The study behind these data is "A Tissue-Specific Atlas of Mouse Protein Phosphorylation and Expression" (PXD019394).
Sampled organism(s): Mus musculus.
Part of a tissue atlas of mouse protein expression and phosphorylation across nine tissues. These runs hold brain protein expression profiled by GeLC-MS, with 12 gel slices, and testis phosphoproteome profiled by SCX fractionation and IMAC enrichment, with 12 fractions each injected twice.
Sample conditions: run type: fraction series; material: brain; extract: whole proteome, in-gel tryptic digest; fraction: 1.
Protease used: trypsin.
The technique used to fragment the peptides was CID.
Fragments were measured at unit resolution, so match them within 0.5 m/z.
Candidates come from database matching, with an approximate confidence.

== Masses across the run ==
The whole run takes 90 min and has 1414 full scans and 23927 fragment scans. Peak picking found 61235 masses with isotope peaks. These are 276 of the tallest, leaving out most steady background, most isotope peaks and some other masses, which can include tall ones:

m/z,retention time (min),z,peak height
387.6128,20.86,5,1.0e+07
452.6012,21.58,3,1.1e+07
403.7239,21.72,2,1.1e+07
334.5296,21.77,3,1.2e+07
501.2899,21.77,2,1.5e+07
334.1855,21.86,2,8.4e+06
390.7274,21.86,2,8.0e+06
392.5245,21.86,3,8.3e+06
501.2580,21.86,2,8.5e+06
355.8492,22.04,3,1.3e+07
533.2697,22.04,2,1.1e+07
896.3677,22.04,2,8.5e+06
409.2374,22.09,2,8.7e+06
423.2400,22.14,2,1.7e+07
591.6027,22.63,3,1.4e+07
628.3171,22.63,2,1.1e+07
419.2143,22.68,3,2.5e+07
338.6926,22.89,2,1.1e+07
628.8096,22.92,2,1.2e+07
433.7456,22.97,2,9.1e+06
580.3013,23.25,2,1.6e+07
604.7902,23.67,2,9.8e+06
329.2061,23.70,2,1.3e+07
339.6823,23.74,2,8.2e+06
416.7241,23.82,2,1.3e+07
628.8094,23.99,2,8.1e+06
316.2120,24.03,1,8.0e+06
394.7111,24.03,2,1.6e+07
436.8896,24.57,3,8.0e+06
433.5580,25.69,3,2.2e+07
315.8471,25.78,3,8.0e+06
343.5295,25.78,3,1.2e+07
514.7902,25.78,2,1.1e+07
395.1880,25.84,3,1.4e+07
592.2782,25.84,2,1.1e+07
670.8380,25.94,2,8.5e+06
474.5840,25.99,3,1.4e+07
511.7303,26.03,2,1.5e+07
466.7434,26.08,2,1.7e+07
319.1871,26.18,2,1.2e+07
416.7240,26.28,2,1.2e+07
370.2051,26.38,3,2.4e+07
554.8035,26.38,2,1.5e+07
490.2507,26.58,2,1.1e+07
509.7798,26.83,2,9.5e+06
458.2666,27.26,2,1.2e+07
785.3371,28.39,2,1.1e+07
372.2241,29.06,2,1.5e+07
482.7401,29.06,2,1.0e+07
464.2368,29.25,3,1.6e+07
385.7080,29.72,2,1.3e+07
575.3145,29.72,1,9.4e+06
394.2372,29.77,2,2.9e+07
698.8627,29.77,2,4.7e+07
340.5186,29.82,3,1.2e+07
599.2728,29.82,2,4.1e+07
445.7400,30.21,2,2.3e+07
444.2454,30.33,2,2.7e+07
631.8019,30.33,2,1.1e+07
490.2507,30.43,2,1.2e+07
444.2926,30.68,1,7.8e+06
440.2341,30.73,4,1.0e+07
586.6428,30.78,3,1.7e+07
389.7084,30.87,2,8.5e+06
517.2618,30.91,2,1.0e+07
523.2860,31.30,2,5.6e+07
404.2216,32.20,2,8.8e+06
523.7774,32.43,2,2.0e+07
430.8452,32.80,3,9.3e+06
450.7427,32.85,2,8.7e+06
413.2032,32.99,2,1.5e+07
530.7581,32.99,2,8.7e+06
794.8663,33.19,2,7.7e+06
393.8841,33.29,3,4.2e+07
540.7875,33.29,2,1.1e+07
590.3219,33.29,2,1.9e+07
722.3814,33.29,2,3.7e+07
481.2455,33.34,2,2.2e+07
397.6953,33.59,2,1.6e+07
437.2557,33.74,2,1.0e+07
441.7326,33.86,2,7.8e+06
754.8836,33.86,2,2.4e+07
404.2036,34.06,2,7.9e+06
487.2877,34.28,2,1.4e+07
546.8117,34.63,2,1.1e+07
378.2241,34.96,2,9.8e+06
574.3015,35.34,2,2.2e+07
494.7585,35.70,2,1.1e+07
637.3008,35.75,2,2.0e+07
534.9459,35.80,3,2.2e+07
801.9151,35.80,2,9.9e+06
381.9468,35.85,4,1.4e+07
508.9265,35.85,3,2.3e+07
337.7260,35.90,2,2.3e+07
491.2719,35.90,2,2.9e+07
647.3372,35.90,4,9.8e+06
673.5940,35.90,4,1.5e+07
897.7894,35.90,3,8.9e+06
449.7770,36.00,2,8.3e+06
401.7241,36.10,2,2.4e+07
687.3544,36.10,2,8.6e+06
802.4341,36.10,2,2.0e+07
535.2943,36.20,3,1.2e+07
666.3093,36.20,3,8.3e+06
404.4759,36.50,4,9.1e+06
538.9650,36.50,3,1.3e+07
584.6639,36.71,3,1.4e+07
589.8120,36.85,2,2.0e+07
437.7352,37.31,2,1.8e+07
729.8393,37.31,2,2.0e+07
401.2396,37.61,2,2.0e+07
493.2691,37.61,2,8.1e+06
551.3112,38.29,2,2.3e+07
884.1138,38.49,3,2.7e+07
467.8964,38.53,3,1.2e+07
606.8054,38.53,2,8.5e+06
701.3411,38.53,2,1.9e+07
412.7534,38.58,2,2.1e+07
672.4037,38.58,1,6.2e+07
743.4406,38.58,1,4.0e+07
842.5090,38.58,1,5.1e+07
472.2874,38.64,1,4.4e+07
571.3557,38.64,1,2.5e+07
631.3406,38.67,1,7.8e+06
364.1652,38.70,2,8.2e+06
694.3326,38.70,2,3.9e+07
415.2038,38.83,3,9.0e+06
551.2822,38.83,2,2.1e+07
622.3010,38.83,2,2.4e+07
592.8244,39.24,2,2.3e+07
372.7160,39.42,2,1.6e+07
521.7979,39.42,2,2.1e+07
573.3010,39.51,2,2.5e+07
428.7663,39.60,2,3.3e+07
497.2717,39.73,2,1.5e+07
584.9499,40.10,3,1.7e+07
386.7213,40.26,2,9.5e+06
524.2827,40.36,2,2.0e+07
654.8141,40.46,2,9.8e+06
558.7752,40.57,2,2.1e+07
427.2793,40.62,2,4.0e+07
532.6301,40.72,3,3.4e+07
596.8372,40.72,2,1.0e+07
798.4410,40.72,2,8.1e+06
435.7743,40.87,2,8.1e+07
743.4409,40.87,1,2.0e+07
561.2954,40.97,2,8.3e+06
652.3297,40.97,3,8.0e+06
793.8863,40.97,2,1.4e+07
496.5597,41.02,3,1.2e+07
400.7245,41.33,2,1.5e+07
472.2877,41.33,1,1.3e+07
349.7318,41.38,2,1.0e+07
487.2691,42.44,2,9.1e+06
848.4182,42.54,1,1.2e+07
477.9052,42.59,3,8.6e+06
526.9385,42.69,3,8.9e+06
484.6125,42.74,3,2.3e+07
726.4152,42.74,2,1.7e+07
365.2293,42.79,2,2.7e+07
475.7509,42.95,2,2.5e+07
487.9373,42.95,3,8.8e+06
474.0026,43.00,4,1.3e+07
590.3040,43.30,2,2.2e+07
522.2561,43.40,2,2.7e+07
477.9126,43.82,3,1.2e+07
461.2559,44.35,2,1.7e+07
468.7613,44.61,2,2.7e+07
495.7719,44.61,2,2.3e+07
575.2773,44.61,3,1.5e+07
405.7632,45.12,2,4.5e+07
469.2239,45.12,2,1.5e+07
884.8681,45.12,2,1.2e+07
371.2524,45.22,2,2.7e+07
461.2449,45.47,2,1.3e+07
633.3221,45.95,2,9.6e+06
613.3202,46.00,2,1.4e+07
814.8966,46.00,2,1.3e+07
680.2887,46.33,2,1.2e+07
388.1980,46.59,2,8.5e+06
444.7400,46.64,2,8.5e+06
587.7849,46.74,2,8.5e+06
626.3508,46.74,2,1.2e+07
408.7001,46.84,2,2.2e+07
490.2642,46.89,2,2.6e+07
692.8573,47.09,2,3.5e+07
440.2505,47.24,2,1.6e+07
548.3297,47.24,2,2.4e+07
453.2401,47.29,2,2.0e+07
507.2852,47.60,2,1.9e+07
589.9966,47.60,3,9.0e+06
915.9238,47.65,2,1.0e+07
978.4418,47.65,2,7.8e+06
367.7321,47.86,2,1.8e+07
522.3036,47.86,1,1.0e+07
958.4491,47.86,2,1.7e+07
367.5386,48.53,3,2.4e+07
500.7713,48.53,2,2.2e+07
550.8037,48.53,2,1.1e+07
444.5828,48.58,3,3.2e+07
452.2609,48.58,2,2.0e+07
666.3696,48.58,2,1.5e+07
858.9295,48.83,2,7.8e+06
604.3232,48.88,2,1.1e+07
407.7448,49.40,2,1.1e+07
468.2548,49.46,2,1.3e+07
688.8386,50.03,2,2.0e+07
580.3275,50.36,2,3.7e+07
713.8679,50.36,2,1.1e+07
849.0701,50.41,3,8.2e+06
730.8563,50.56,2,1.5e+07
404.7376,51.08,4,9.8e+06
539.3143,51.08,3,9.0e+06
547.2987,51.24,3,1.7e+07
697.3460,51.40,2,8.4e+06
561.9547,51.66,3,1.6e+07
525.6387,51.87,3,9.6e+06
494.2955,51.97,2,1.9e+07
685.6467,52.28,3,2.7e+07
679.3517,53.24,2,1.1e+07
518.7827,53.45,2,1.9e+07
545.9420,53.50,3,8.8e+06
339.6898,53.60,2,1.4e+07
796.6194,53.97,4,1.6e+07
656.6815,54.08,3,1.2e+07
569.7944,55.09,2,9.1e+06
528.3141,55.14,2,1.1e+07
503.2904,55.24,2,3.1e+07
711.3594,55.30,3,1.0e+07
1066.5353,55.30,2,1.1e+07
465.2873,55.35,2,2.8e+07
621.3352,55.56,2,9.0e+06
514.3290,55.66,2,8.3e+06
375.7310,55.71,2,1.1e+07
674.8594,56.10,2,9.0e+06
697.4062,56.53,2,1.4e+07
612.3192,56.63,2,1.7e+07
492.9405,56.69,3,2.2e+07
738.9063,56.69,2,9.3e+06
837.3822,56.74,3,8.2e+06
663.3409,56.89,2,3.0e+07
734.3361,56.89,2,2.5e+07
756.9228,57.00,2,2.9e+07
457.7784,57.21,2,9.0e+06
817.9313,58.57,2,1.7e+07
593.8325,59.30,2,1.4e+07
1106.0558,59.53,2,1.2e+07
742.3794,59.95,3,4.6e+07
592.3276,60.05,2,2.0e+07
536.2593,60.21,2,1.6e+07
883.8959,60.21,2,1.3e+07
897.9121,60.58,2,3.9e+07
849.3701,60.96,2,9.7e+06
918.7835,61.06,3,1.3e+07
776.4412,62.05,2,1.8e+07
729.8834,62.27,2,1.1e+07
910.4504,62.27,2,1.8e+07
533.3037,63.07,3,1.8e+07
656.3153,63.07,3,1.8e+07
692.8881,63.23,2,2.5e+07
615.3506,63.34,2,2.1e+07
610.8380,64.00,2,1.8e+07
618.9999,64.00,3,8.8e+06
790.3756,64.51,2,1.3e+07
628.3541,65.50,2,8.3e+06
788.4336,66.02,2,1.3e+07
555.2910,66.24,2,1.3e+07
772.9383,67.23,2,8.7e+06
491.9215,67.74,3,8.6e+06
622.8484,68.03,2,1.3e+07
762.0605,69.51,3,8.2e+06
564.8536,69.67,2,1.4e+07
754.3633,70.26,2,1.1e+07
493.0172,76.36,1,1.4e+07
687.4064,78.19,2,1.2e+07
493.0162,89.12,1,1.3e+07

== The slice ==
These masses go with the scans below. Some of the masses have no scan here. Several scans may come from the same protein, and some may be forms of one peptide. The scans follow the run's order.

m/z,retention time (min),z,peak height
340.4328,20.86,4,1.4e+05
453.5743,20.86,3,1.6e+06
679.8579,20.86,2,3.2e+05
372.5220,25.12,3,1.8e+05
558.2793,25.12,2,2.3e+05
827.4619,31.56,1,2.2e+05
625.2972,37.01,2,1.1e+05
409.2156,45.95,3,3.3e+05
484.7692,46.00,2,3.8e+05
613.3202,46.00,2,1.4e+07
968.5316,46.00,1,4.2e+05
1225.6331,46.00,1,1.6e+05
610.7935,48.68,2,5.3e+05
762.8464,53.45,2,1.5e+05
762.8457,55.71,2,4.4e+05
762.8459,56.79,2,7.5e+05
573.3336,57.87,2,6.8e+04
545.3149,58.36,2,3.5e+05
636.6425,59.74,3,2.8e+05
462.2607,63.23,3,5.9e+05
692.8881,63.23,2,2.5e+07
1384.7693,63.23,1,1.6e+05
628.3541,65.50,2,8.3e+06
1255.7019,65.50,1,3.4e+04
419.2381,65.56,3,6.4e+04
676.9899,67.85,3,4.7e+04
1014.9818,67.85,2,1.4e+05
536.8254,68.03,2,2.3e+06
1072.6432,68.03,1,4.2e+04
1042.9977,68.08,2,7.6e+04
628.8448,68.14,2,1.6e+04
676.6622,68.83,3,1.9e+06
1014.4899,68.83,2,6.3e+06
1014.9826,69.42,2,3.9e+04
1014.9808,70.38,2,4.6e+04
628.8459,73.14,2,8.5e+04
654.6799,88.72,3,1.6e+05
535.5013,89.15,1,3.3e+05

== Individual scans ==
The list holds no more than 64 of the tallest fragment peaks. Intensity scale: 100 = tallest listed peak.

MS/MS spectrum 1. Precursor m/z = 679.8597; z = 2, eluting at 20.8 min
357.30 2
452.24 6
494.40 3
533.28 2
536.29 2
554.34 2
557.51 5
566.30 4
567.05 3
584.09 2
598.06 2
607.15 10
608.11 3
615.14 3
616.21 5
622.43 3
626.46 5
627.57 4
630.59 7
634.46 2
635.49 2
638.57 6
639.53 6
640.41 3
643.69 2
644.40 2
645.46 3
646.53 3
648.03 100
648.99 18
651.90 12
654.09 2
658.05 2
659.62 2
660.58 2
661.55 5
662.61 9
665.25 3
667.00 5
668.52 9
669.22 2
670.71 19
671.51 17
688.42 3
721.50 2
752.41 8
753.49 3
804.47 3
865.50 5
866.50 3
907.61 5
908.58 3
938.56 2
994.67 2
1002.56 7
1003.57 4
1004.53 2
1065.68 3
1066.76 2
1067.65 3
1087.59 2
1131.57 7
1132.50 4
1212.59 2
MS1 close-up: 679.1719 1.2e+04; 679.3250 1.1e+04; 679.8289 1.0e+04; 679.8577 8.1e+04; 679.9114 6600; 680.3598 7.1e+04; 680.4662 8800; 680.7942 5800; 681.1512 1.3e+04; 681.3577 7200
What each peak is:
452.24  y4
752.41  y7
865.50  y8
1002.56  y9
1131.57  y10
566.30  y10++
357.30  b3
494.40  b4
721.50  b6
907.61  b8
994.67  b9
1065.68  b10
1212.59  b11
607.15  b11++
533.28  y5-H2O
670.71  parent-H2O++
753.49  y7 13C
866.50  y8 13C
908.58  b8 13C
1003.57  y9 13C
1066.76  b10 13C
1132.50  y10 13C
Proposed sequence: VKEHINSVSAM[Oxidation]K - secure, 99%

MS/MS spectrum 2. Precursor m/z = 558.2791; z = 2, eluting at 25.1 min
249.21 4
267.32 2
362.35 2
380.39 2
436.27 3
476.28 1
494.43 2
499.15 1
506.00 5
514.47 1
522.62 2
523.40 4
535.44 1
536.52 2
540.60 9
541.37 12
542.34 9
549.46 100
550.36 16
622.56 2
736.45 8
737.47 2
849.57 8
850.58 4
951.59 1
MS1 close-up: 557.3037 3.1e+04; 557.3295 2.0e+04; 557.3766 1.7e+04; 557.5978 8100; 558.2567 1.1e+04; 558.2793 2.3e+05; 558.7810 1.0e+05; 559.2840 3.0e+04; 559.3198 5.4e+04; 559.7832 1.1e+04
What each peak is:
436.27  y4
736.45  y7
849.57  y8
380.39  b3
494.43  b4
249.21  b2-H2O
362.35  b3-H2O
951.59  b9-H2O
549.46  parent-H2O++
737.47  y7 13C
850.58  y8 13C
Proposed sequence: EHINSVSAMK - secure, 99%

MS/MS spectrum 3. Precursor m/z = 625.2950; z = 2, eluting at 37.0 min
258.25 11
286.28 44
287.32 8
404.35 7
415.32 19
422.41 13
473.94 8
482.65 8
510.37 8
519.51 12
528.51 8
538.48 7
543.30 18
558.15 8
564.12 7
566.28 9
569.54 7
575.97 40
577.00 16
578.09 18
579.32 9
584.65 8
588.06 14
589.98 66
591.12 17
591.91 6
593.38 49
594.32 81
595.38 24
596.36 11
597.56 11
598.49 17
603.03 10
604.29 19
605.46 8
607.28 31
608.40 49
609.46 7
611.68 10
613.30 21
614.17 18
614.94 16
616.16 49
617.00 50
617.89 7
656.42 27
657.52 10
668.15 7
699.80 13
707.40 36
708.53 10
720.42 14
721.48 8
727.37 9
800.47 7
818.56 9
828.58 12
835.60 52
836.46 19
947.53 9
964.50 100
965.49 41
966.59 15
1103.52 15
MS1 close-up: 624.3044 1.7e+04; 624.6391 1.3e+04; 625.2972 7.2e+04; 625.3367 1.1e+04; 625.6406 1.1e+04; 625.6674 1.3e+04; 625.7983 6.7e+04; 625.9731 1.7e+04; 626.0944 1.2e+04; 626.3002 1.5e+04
What each peak is:
422.41  y3
594.32  y4
707.40  y5
835.60  y6
964.50  y7
482.65  y7++
575.97  y8++
286.28  b2
415.32  b3
543.30  b4
656.42  b5
828.58  b6
1103.52  b8
404.35  y3-H2O
258.25  a2
800.47  a6
616.16  parent-H2O++
595.38  y4 13C
657.52  b5 13C
708.53  y5 13C
836.46  y6 13C
965.49  y7 13C
Proposed sequence: VWEQID[Carbamidomethyl]QM[Oxidation]K - probable, 90%

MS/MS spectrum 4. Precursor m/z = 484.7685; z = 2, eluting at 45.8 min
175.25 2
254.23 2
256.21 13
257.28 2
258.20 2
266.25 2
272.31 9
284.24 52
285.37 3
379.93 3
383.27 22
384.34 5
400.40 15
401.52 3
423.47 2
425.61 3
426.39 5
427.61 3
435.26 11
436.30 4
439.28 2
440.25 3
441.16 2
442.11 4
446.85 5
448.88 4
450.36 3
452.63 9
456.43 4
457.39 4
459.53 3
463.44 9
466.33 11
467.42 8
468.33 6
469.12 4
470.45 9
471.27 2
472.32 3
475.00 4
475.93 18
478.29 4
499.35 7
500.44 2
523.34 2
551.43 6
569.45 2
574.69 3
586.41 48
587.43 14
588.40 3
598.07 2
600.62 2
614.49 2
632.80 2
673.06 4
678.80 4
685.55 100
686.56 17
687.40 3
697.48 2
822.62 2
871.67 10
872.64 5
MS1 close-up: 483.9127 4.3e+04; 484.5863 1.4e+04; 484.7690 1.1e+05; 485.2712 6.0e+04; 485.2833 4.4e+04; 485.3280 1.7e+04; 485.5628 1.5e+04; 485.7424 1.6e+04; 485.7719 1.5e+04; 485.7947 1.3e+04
What each peak is:
175.25  y1
272.31  y2
400.40  y3
499.35  y4
586.41  y5
685.55  y6
871.67  y7
284.24  b2
383.27  b3
470.45  b4
697.48  b6
266.25  b2-H2O
551.43  b5-H2O
256.21  a2
475.93  parent-H2O++
384.34  b3 13C
401.52  y3 13C
471.27  b4 13C
500.44  y4 13C
587.43  y5 13C
686.56  y6 13C
872.64  y7 13C
Proposed sequence: PWVSVQPR - secure, 99%

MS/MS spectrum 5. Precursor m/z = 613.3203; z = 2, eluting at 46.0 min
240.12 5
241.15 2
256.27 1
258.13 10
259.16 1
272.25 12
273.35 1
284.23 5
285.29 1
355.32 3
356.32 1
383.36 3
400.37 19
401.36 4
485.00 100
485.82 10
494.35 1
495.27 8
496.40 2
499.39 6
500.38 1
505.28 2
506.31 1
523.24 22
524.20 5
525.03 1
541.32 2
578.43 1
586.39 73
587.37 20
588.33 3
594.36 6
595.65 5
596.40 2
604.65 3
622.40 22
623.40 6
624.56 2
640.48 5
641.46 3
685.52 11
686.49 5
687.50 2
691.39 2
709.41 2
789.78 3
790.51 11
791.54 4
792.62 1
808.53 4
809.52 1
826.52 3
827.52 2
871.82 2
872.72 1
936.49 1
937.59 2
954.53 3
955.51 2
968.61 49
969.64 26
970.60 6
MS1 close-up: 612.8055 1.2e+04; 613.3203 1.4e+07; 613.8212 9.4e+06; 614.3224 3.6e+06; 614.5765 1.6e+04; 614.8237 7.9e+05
Compared with scan 4, the neutral mass is about 257.10 Da heavier. The two peak together, so the shorter may have broken off the longer in the ion source. The peaks in common include scan 4's y2, y3, y4, y5 and y6. Shifted by that mass: scan 4's b3 to 640.48 (b5 here), b6 to 954.53 (b8 here).
What each peak is:
272.25  y2
400.37  y3
499.39  y4
586.39  y5
685.52  y6
968.61  y8
485.00  y8++
258.13  b2
355.32  b3
640.48  b5
826.52  b7
954.53  b8
383.36  y3-NH3
240.12  b2-H2O
523.24  b4-H2O
622.40  b5-H2O
709.41  b6-H2O
808.53  b7-H2O
401.36  y3 13C
500.38  y4 13C
587.37  y5 13C
641.46  b5 13C
686.49  y6 13C
827.52  b7 13C
955.51  b8 13C
969.64  y8 13C
Proposed sequence: EQPWVSVQPR - secure, 99%

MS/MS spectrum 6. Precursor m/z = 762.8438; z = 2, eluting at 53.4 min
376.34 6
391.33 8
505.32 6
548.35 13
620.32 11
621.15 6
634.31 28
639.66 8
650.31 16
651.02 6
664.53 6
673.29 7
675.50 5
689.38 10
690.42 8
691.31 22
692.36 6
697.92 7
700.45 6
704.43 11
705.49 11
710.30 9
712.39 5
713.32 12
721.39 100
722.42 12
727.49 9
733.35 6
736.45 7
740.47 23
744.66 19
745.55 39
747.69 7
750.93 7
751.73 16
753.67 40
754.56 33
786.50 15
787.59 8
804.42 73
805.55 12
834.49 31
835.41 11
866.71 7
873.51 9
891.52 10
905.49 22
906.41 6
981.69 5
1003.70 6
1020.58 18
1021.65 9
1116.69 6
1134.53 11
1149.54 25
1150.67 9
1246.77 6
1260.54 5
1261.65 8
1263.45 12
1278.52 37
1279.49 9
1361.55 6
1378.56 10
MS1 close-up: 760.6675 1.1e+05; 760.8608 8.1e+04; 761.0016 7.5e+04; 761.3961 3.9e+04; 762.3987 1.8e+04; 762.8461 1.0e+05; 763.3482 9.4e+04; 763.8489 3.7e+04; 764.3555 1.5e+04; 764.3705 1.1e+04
What each peak is: no ion series assigned
Proposed sequence: not identified

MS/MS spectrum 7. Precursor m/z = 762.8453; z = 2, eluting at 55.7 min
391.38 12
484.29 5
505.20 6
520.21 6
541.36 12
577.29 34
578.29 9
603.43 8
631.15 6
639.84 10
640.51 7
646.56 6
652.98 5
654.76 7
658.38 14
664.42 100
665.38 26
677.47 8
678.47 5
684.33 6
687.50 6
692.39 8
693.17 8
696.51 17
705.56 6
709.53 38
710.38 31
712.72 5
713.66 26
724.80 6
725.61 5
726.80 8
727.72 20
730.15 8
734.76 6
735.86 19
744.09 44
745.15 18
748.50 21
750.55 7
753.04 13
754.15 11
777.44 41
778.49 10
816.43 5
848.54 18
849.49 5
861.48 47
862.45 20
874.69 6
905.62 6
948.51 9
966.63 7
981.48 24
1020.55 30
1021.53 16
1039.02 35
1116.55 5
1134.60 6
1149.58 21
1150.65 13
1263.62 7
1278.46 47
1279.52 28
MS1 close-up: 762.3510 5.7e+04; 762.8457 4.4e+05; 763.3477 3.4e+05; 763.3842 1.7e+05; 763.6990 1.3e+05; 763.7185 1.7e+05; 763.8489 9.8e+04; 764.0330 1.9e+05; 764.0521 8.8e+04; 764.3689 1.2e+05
What each peak is:
391.38  y3
577.29  y4
664.42  y5
777.44  y6
848.54  y7
1020.55  y8
1149.58  y9
1278.46  y10
639.84  y10++
713.66  y11++
505.20  b4
677.47  b5
748.50  b6
861.48  b7
948.51  b8
1134.60  b9
1263.62  b10
1116.55  b9-H2O
578.29  y4 13C
665.38  y5 13C
778.49  y6 13C
849.49  y7 13C
862.45  b7 13C
1021.53  y8 13C
1150.65  y9 13C
1279.52  y10 13C
Proposed sequence: VFEED[Carbamidomethyl]ALSWEDK - probable, 90%

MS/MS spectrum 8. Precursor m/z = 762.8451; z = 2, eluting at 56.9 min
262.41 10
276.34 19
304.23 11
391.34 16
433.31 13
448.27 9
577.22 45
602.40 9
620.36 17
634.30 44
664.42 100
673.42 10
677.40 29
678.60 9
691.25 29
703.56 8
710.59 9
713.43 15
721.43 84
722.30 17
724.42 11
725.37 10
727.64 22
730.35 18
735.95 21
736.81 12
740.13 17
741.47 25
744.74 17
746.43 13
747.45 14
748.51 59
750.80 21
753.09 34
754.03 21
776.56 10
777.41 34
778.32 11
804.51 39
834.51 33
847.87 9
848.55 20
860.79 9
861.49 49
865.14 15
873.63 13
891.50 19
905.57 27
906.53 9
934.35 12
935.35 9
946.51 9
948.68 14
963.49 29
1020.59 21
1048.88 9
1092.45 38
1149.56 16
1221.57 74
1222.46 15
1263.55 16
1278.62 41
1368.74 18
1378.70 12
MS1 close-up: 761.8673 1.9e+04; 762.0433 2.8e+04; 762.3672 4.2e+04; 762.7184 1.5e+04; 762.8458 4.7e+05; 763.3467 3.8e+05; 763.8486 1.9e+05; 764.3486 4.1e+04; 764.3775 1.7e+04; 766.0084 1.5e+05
The same precursor as scan 7. A modification may sit on another residue here, which would move the fragments between the two sites. The peaks in common include scan 7's b7, b8, b10, y3, y4, y5, y6 and y7.
What each peak is:
262.41  y2
391.34  y3
577.22  y4
664.42  y5
777.41  y6
848.55  y7
963.49  y8
1092.45  y9
1221.57  y10
1368.74  y11
304.23  b2
433.31  b3
677.40  b5
748.51  b6
861.49  b7
948.68  b8
1263.55  b10
1378.70  b11
946.51  y8-NH3
730.35  b6-H2O
276.34  a2
778.32  y6 13C
1222.46  y10 13C
Proposed sequence: [Carbamidomethyl]-VFEEDALSWEDK - uncertain, 55%; else VFEEDALSWE[Carbamidomethyl]DK - outside chance, 10%; else VFE[Carbamidomethyl]EDALSWEDK - outside chance, 5%
Localization is not certain.

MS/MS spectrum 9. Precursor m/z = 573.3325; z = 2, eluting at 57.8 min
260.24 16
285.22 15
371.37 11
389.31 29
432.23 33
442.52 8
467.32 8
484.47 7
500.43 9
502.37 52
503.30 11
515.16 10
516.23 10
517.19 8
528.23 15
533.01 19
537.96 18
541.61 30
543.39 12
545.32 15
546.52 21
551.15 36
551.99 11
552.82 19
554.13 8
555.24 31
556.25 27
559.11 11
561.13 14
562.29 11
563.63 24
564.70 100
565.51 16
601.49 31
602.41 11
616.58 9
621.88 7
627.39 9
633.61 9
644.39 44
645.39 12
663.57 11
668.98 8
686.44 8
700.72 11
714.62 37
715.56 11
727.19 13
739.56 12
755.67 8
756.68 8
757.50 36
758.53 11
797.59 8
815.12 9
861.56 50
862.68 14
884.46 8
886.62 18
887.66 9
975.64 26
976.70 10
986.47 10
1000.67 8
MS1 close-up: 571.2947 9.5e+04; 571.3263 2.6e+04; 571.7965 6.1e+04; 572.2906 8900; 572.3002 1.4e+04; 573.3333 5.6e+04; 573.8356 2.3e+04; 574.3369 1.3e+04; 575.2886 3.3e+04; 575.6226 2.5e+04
What each peak is:
260.24  y2
389.31  y3
502.37  y4
601.49  y5
714.62  y6
861.56  y7
975.64  y8
285.22  b2
432.23  b3
545.32  b4
644.39  b5
757.50  b6
886.62  b7
484.47  y4-H2O
627.39  b5-NH3
739.56  b6-H2O
564.70  parent-H2O++
503.30  y4 13C
602.41  y5 13C
645.39  b5 13C
715.56  y6 13C
758.53  b6 13C
862.68  y7 13C
887.66  b7 13C
976.70  y8 13C
Proposed sequence: [Carbamidomethyl]-INM[Oxidation]LVIELK - favoured, 70%

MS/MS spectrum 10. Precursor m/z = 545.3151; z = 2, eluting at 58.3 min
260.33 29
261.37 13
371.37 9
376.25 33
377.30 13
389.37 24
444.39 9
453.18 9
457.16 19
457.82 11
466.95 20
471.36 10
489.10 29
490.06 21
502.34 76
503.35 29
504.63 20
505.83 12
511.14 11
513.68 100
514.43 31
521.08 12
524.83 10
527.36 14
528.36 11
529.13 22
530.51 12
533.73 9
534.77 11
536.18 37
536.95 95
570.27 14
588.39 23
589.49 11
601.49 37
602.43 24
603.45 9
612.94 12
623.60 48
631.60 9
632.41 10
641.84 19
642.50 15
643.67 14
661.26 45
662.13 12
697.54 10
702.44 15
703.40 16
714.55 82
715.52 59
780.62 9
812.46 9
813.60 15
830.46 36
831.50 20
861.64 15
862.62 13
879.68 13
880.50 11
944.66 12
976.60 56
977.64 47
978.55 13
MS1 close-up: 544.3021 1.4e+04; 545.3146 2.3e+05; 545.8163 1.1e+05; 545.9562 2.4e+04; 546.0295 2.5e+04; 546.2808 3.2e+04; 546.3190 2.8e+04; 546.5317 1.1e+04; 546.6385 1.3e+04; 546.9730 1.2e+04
What each peak is:
260.33  y2
389.37  y3
502.34  y4
601.49  y5
714.55  y6
861.64  y7
976.60  y8
376.25  b3
588.39  b5
830.46  b7
697.54  y6-NH3
471.36  b4-H2O
570.27  b5-H2O
812.46  b7-H2O
536.18  parent-H2O++
503.35  y4 13C
589.49  b5 13C
831.50  b7 13C
Proposed sequence: IN[Deamidated]M[Oxidation]LVIELK - secure, 99%

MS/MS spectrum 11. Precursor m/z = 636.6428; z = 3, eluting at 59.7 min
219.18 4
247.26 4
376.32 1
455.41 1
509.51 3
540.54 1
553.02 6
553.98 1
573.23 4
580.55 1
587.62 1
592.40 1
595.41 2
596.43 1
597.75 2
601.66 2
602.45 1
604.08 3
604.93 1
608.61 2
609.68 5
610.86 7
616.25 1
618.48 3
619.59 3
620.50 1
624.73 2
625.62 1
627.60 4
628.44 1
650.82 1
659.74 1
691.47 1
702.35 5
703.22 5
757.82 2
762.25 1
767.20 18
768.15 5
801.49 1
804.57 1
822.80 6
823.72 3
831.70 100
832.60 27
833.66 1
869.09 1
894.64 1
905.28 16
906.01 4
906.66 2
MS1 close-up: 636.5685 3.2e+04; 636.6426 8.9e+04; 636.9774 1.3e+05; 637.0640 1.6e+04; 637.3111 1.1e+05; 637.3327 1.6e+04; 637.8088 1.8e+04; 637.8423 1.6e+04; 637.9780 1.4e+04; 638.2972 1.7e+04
What each peak is:
509.51  y7++
553.02  y8++
702.35  y11++
767.20  y12++
831.70  y13++
905.28  y14++
247.26  b2
219.18  a2
Proposed sequence: VFEEDALSWE[Carbamidomethyl]DKLNR - outside chance, 25%; else VFEED[Carbamidomethyl]ALSWEDKLNR - outside chance, 20%; else VFEEDALSWEDK[Carbamidomethyl]LNR - outside chance, 10%; else VFEEDALSWED[Carbamidomethyl]KLNR - outside chance, 10%
Localization is not certain.

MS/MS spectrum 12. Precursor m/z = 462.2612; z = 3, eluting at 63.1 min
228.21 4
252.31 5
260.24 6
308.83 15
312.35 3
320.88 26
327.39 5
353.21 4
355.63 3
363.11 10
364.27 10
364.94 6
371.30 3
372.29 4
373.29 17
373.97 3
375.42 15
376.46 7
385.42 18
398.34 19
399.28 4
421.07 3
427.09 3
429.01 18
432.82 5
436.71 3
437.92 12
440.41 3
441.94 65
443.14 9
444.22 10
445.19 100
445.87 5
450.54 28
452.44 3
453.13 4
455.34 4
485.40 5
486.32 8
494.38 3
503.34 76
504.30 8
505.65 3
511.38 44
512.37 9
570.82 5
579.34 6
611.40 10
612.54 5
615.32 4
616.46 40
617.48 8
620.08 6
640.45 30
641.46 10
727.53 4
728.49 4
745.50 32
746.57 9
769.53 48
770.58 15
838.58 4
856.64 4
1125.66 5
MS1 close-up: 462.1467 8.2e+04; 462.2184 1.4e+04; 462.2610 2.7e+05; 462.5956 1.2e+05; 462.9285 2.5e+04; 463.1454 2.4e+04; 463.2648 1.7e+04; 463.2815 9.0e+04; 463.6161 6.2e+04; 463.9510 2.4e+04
What each peak is:
260.24  y2
375.42  y3
503.34  y4
252.31  y4++
616.46  y5
308.83  y5++
745.50  y6
373.29  y6++
437.92  y7++
579.34  y10++
228.21  b2
327.39  b3
398.34  b4
511.38  b5
640.45  b6
320.88  b6++
769.53  b7
385.42  b7++
441.94  b8++
1125.66  b10
620.08  b11++
486.32  y4-NH3
429.01  y7-H2O++
432.82  b8-H2O++
399.28  b4 13C
504.30  y4 13C
512.37  b5 13C
617.48  y5 13C
641.46  b6 13C
746.57  y6 13C
770.58  b7 13C
Proposed sequence: VQVALEELQDLK - secure, 99%

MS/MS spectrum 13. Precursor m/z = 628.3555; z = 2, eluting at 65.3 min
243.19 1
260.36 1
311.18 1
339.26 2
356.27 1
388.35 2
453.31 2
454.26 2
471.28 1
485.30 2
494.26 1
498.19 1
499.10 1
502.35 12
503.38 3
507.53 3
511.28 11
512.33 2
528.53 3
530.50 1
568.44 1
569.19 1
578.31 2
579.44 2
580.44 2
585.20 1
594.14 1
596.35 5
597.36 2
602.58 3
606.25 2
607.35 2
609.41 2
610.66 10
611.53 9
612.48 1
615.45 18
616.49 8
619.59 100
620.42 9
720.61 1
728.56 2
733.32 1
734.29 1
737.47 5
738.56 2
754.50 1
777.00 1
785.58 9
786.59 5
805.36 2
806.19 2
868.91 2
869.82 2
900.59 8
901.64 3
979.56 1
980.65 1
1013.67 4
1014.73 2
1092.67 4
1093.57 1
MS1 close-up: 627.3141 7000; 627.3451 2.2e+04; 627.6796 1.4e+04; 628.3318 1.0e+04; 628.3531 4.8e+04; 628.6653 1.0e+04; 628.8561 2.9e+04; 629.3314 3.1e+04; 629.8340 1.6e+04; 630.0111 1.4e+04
What each peak is:
502.35  y4
615.45  y5
785.58  y7
900.59  y8
1013.67  y9
507.53  y9++
485.30  y4-NH3
339.26  b3-NH3
454.26  b4-NH3
511.28  b5-NH3
737.47  b7-NH3
1092.67  b10-NH3
619.59  parent-H2O++
503.38  y4 13C
512.33  b5-NH3 13C
616.49  y5 13C
738.56  b7-NH3 13C
786.59  y7 13C
901.64  y8 13C
1014.73  y9 13C
1093.57  b10-NH3 13C
Proposed sequence: QNLDGLLNQLK - secure, 99%

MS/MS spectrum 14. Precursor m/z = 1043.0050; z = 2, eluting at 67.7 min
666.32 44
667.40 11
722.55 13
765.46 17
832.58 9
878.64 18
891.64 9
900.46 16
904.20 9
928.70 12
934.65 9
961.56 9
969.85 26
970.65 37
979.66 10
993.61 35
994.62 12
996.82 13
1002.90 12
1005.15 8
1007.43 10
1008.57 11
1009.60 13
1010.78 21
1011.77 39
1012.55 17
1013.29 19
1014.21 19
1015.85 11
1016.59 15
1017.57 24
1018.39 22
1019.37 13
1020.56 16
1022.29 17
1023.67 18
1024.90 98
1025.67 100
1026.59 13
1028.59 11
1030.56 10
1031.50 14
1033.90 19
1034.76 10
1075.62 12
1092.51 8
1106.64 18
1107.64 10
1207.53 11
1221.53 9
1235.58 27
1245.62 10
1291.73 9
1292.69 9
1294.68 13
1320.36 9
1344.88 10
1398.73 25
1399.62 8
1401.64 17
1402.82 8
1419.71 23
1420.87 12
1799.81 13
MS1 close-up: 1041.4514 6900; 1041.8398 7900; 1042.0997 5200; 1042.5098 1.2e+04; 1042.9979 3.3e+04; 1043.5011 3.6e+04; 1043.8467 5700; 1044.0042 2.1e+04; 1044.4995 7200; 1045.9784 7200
What each peak is:
666.32  y5
765.46  y6
878.64  y7
993.61  y8
1106.64  y9
1235.58  y10
1398.73  y11
1799.81  y14
900.46  y14++
1092.51  b8
1207.53  b9
1419.71  b11
1075.62  b8-NH3
1401.64  b11-H2O
1033.90  parent-H2O++
667.40  y5 13C
994.62  y8 13C
1107.64  y9 13C
1399.62  y11 13C
1402.82  b11-H2O 13C
1420.87  b11 13C
Proposed sequence: E[Carbamidomethyl]VWNTYELDLVNYQNK - uncertain, 45%; else [Carbamidomethyl]-EVWNTYELDLVNYQNK - outside chance, 30%
Localization is not certain.

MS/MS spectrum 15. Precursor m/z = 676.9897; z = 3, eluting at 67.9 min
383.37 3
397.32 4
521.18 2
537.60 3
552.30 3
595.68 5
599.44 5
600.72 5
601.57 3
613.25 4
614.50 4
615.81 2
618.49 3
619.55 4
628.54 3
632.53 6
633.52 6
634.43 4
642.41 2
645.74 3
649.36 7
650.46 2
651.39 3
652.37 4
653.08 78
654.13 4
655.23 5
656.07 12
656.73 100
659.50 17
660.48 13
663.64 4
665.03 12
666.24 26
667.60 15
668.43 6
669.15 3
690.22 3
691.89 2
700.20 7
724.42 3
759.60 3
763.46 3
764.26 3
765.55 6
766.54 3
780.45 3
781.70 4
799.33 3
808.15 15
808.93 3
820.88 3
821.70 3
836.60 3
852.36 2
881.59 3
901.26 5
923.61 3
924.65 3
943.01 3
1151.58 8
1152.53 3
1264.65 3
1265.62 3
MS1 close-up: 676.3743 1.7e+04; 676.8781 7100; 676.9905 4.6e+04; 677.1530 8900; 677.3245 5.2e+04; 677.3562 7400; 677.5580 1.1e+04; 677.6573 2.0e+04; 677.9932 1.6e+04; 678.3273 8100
What each peak is:
552.30  y4
666.24  y5
765.55  y6
618.49  y10++
808.15  y13++
1151.58  b9
1264.65  b10
766.54  y6 13C
1152.53  b9 13C
Proposed sequence: EVWN[Deamidated]TYELDLVNYQNK - probable, 90%

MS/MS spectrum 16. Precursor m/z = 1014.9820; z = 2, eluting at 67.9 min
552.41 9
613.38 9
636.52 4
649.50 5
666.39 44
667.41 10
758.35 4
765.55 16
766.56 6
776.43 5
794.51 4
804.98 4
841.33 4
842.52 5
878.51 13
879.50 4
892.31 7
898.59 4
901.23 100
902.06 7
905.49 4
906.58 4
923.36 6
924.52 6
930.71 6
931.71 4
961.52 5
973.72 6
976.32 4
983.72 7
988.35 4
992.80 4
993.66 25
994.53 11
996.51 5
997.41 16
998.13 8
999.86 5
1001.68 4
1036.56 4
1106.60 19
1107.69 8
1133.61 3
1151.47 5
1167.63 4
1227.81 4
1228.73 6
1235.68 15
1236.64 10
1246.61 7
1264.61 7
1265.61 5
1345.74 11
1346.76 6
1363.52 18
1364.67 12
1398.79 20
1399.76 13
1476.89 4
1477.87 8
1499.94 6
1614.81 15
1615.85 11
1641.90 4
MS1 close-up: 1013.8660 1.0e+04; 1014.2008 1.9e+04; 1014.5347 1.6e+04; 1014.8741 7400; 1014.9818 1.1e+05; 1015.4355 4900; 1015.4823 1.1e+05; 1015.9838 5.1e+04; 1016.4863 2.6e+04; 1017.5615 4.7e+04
Same neutral mass as scan 15, at another charge and at about the same time. Recurring here: scan 15's b9, b10, y4, y5 and y6.
What each peak is:
552.41  y4
666.39  y5
765.55  y6
878.51  y7
993.66  y8
1106.60  y9
1235.68  y10
1398.79  y11
1499.94  y12
1614.81  y13
901.23  y14++
794.51  b6
923.36  b7
1036.56  b8
1151.47  b9
1264.61  b10
1477.87  b12
613.38  b5-H2O
776.43  b6-H2O
905.49  b7-H2O
1133.61  b9-H2O
1246.61  b10-H2O
1345.74  b11-H2O
667.41  y5 13C
766.56  y6 13C
879.50  y7 13C
994.53  y8 13C
1107.69  y9 13C
1236.64  y10 13C
1265.61  b10 13C
1399.76  y11 13C
1615.85  y13 13C
Proposed sequence: EVWN[Deamidated]TYELDLVNYQNK - secure, 98%

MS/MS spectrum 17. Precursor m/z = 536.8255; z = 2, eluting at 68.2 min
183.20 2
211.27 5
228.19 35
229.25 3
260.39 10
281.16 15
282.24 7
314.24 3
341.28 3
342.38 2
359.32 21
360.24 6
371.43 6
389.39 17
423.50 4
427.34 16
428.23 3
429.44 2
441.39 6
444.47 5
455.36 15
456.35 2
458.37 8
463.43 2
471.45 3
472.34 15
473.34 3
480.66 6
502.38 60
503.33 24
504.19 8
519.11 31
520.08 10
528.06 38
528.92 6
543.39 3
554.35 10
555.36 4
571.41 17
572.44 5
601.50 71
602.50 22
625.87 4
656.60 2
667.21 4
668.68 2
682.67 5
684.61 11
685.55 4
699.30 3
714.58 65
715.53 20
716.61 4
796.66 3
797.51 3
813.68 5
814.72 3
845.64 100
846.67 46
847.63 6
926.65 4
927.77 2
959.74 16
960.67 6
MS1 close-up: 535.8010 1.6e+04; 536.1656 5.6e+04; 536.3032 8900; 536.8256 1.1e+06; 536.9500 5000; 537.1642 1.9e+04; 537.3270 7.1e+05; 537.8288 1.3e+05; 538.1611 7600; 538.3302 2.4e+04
Relative to scan 10, this peptide measures about 16.98 Da lighter. The peaks in common include scan 10's y2, y3, y4, y5 and y6. Moved by the same mass: that scan's b3 to 359.32, b5 to 571.41, b7 to 813.68, y8 to 959.74.
What each peak is:
260.39  y2
389.39  y3
502.38  y4
601.50  y5
714.58  y6
845.64  y7
423.50  y7++
959.74  y8
228.19  b2
359.32  b3
472.34  b4
571.41  b5
684.61  b6
813.68  b7
926.65  b8
371.43  y3-H2O
211.27  b2-NH3
341.28  b3-H2O
455.36  b4-NH3
554.35  b5-NH3
543.39  a5
656.60  a6
528.06  parent-H2O++
360.24  b3 13C
456.35  b4-NH3 13C
473.34  b4 13C
503.33  y4 13C
555.36  b5-NH3 13C
572.44  b5 13C
602.50  y5 13C
685.55  b6 13C
715.53  y6 13C
814.72  b7 13C
846.67  y7 13C
927.77  b8 13C
960.67  y8 13C
Proposed sequence: INMLVIELK - secure, 99%

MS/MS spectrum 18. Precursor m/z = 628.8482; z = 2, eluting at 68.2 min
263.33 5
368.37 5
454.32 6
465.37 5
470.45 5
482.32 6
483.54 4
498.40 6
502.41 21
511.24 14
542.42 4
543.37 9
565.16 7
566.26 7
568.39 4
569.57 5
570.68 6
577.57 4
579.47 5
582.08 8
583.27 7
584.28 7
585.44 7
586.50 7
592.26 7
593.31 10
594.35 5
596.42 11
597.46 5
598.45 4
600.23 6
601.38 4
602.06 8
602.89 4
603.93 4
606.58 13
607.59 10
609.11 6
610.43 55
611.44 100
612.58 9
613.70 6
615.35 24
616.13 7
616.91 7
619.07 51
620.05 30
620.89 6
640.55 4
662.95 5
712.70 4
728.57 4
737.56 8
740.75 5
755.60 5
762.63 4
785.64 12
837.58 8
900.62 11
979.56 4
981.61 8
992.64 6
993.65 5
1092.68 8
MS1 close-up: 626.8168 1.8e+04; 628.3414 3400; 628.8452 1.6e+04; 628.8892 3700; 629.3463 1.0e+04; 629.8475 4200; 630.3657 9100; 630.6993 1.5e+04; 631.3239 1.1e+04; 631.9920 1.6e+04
Against scan 13, the neutral mass is about 0.99 Da heavier. Recurring here: that scan's y4, y5, y7 and y8.
What each peak is:
502.41  y4
615.35  y5
728.57  y6
785.64  y7
900.62  y8
755.60  b7
454.32  b4-H2O
511.24  b5-H2O
737.56  b7-H2O
979.56  b9-H2O
1092.68  b10-H2O
Proposed sequence: QN[Deamidated]LDGLLNQLK - uncertain, 50%; else Q[Deamidated]NLDGLLNQLK - uncertain, 40%; else QNLDGLLNQLK via the M+1 peak - outside chance, 5%

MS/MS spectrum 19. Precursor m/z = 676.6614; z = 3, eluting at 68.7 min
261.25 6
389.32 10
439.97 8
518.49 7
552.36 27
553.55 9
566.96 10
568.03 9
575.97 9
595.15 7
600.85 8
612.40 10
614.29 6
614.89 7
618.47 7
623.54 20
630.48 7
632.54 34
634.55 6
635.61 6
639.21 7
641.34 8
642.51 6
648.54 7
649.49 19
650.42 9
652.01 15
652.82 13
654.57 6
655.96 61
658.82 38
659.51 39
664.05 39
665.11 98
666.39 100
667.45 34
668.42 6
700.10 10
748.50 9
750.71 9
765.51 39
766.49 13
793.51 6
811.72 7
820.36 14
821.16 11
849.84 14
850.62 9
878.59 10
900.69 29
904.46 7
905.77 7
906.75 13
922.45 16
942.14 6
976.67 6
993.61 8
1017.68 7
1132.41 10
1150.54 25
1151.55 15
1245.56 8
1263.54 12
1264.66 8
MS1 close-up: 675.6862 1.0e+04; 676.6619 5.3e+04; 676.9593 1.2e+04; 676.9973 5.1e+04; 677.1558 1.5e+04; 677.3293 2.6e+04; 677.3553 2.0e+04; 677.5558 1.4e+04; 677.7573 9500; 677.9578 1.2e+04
Relative to scan 15, this peptide measures about 0.98 Da lighter. The peaks in common include that scan's y4, y5, y6 and y10++.
What each peak is:
261.25  y2
389.32  y3
552.36  y4
666.39  y5
765.51  y6
878.59  y7
439.97  y7++
993.61  y8
618.47  y10++
700.10  y11++
750.71  y12++
900.69  y14++
630.48  b5
793.51  b6
922.45  b7
518.49  b8++
1150.54  b9
575.97  b9++
1263.54  b10
632.54  b10++
820.36  b13++
748.50  y6-NH3
612.40  b5-H2O
904.46  b7-H2O
566.96  b9-H2O++
623.54  b10-H2O++
553.55  y4 13C
667.45  y5 13C
766.49  y6 13C
1151.55  b9 13C
1264.66  b10 13C
Proposed sequence: EVWNTYELDLVNYQNK - secure, 99%

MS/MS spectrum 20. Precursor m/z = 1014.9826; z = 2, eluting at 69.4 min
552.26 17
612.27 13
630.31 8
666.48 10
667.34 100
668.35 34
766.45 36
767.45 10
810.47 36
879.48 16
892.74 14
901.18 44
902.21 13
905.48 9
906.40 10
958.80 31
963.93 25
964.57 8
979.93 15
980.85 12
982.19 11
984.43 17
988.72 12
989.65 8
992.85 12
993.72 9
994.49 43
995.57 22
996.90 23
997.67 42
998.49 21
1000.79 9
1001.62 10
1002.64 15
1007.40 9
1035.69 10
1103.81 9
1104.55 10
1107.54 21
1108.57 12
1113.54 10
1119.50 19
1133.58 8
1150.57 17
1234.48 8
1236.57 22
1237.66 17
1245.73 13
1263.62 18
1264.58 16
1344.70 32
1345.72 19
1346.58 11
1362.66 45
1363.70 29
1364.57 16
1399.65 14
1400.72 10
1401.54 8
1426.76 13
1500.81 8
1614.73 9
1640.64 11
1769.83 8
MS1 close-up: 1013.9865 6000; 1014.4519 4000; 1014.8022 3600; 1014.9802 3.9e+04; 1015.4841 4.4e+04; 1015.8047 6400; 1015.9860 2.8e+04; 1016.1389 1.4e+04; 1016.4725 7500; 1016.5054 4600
Same precursor as scan 16. A modification may sit on another residue here, which would move the fragments between the two sites. Recurring here: scan 16's y4, y13 and y14++.
What each peak is:
552.26  y4
667.34  y5
766.45  y6
879.48  y7
994.49  y8
1107.54  y9
1236.57  y10
1399.65  y11
1500.81  y12
1614.73  y13
901.18  y14++
630.31  b5
1150.57  b9
1263.62  b10
1362.66  b11
1640.64  b13
612.27  b5-H2O
905.48  b7-NH3
1133.58  b9-NH3
1344.70  b11-H2O
668.35  y5 13C
767.45  y6 13C
995.57  y8 13C
1108.57  y9 13C
1237.66  y10 13C
1264.58  b10 13C
1345.72  b11-H2O 13C
1363.70  b11 13C
1400.72  y11 13C
Proposed sequence: EVWNTYELDLVN[Deamidated]YQNK - probable, 90%; else EVWNTYELDLVNYQN[Deamidated]K - outside chance, 5%
Localization is not certain.

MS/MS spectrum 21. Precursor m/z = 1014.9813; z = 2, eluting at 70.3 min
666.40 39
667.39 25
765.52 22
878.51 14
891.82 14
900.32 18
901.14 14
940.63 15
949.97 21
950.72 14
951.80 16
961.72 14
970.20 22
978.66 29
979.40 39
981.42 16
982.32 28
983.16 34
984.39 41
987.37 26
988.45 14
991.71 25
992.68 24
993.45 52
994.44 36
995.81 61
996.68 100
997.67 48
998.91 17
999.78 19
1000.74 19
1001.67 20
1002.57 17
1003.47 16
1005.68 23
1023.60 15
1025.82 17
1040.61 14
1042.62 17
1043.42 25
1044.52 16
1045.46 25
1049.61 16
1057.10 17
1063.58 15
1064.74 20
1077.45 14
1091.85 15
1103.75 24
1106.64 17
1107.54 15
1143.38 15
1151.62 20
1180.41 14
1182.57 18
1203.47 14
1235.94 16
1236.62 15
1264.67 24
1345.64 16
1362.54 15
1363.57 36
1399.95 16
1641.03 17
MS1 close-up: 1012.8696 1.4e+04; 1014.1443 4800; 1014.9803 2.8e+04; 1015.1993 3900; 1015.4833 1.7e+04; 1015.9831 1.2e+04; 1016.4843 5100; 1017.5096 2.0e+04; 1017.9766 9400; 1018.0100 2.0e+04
The same neutral mass as scan 15, in a different charge state, but 2 min later. Recurring here: scan 15's b9, b10, y5 and y6.
What each peak is:
666.40  y5
765.52  y6
878.51  y7
993.45  y8
1106.64  y9
1151.62  b9
1264.67  b10
1363.57  b11
1345.64  b11-H2O
994.44  y8 13C
1107.54  y9 13C
Proposed sequence: EVWN[Deamidated]TYELDLVNYQNK - uncertain, 55%

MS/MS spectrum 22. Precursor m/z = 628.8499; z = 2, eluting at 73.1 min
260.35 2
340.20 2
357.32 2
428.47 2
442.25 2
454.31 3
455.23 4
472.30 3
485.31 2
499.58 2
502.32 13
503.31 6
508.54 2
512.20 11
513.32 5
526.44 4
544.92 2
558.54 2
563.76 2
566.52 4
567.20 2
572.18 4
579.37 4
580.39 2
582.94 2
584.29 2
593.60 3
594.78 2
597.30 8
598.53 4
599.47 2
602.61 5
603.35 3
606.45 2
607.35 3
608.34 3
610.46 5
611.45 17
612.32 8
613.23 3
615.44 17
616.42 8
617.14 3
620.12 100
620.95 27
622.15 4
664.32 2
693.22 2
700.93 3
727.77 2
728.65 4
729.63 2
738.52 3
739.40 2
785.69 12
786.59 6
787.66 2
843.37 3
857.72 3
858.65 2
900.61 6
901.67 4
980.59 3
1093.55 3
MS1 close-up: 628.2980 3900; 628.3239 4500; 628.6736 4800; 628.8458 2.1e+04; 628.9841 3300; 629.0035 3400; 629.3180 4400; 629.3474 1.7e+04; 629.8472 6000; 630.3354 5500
Compared with scan 13, this peptide measures about 0.99 Da heavier. Recurring here: scan 13's y4, y5, y7 and y8.
What each peak is:
502.32  y4
615.44  y5
728.65  y6
785.69  y7
900.61  y8
472.30  b4
485.31  y4-NH3
340.20  b3-NH3
454.31  b4-H2O
455.23  b4-NH3
512.20  b5-NH3
738.52  b7-NH3
980.59  b9-NH3
1093.55  b10-NH3
620.12  parent-H2O++
616.42  y5 13C
729.63  y6 13C
739.40  b7-NH3 13C
786.59  y7 13C
901.67  y8 13C
Proposed sequence: QN[Deamidated]LDGLLNQLK - probable, 85%

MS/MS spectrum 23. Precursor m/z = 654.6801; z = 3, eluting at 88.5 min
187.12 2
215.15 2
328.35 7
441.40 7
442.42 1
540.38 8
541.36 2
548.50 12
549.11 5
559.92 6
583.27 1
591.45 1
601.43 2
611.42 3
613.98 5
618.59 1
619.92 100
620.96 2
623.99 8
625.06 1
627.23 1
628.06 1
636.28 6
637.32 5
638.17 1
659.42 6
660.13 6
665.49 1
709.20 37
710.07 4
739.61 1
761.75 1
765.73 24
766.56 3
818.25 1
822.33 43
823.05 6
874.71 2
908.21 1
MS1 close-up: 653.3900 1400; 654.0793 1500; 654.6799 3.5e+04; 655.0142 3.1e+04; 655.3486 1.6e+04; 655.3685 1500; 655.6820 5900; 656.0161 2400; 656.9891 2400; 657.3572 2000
What each peak is:
215.15  b2
328.35  b3
441.40  b4
540.38  b5
611.42  b6
548.50  b10-H2O++
442.42  b4 13C
541.36  b5 13C
Proposed sequence: DVLLVAQGE[Carbamidomethyl]MALEEFLK - outside chance, 15%; else DVLLVAQGEMALE[Carbamidomethyl]EFLK - outside chance, 10%; else DVLLVAQGEMALEE[Carbamidomethyl]FLK - outside chance, 10%
Localization is not certain.

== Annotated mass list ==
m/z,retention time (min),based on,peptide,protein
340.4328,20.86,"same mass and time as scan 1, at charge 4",VKEHINSVSAM[Oxidation]K,Dync1h1
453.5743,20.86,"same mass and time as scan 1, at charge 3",VKEHINSVSAM[Oxidation]K,Dync1h1
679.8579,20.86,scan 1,VKEHINSVSAM[Oxidation]K,Dync1h1
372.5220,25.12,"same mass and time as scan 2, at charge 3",EHINSVSAMK,Dync1h1
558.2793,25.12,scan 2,EHINSVSAMK,Dync1h1
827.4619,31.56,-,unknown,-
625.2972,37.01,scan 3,VWEQID[Carbamidomethyl]QM[Oxidation]K,Dync1h1
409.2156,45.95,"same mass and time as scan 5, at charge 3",EQPWVSVQPR,Dync1h1
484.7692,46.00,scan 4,PWVSVQPR,Dync1h1
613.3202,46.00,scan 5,EQPWVSVQPR,Dync1h1
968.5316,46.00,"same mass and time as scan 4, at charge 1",PWVSVQPR,Dync1h1
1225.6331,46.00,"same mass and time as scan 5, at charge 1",EQPWVSVQPR,Dync1h1
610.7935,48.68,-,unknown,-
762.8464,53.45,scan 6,unknown,-
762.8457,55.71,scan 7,VFEED[Carbamidomethyl]ALSWEDK,Dync1h1
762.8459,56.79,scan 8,[Carbamidomethyl]-VFEEDALSWEDK (uncertain),"Dync1h1, if the peptide is right"
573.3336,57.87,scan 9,[Carbamidomethyl]-INM[Oxidation]LVIELK (uncertain),"Dync1h1, if the peptide is right"
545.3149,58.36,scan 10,IN[Deamidated]M[Oxidation]LVIELK,Dync1h1
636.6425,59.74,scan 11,VFEEDALSWE[Carbamidomethyl]DKLNR (only a guess),"Dync1h1, if the peptide is right"
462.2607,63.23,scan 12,VQVALEELQDLK,Dync1h1
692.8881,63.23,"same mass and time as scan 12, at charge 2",VQVALEELQDLK,Dync1h1
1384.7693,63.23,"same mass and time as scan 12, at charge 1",VQVALEELQDLK,Dync1h1
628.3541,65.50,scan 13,QNLDGLLNQLK,Dync1h1
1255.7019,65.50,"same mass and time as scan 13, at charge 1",QNLDGLLNQLK,Dync1h1
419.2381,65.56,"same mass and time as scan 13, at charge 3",QNLDGLLNQLK,Dync1h1
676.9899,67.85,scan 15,EVWN[Deamidated]TYELDLVNYQNK,Dync1h1
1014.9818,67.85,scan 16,EVWN[Deamidated]TYELDLVNYQNK,Dync1h1
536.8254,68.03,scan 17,INMLVIELK,Dync1h1
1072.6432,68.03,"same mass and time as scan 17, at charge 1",INMLVIELK,Dync1h1
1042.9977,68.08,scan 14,E[Carbamidomethyl]VWNTYELDLVNYQNK (only a guess),"Dync1h1, if the peptide is right"
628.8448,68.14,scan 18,QN[Deamidated]LDGLLNQLK (modification uncertain),Dync1h1
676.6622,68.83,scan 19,EVWNTYELDLVNYQNK,Dync1h1
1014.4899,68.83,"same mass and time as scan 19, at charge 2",EVWNTYELDLVNYQNK,Dync1h1
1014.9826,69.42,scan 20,EVWNTYELDLVN[Deamidated]YQNK (site uncertain),Dync1h1
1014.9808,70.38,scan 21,EVWN[Deamidated]TYELDLVNYQNK (uncertain),"Dync1h1, if the peptide is right"
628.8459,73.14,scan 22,QN[Deamidated]LDGLLNQLK,Dync1h1
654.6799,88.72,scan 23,DVLLVAQGE[Carbamidomethyl]MALEEFLK (only a guess),"Dync1h1, if the peptide is right"
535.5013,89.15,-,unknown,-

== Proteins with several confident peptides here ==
- Scans 1, 2, 3, 4, 5, 7, 10, 12, 13, 15, 16, 17, 18, 19, 20 and 22: 10 peptides of Cytoplasmic dynein 1 heavy chain 1 (Dync1h1, Q9JHU4). These scans cover residues 1317-1328, 1337-1355, 1359-1369, 1394-1402, 1466-1481, 1495-1506 and 1513-1524 of its 4644 residues. Scans 8, 9, 11, 14, 21 and 23 may belong here too.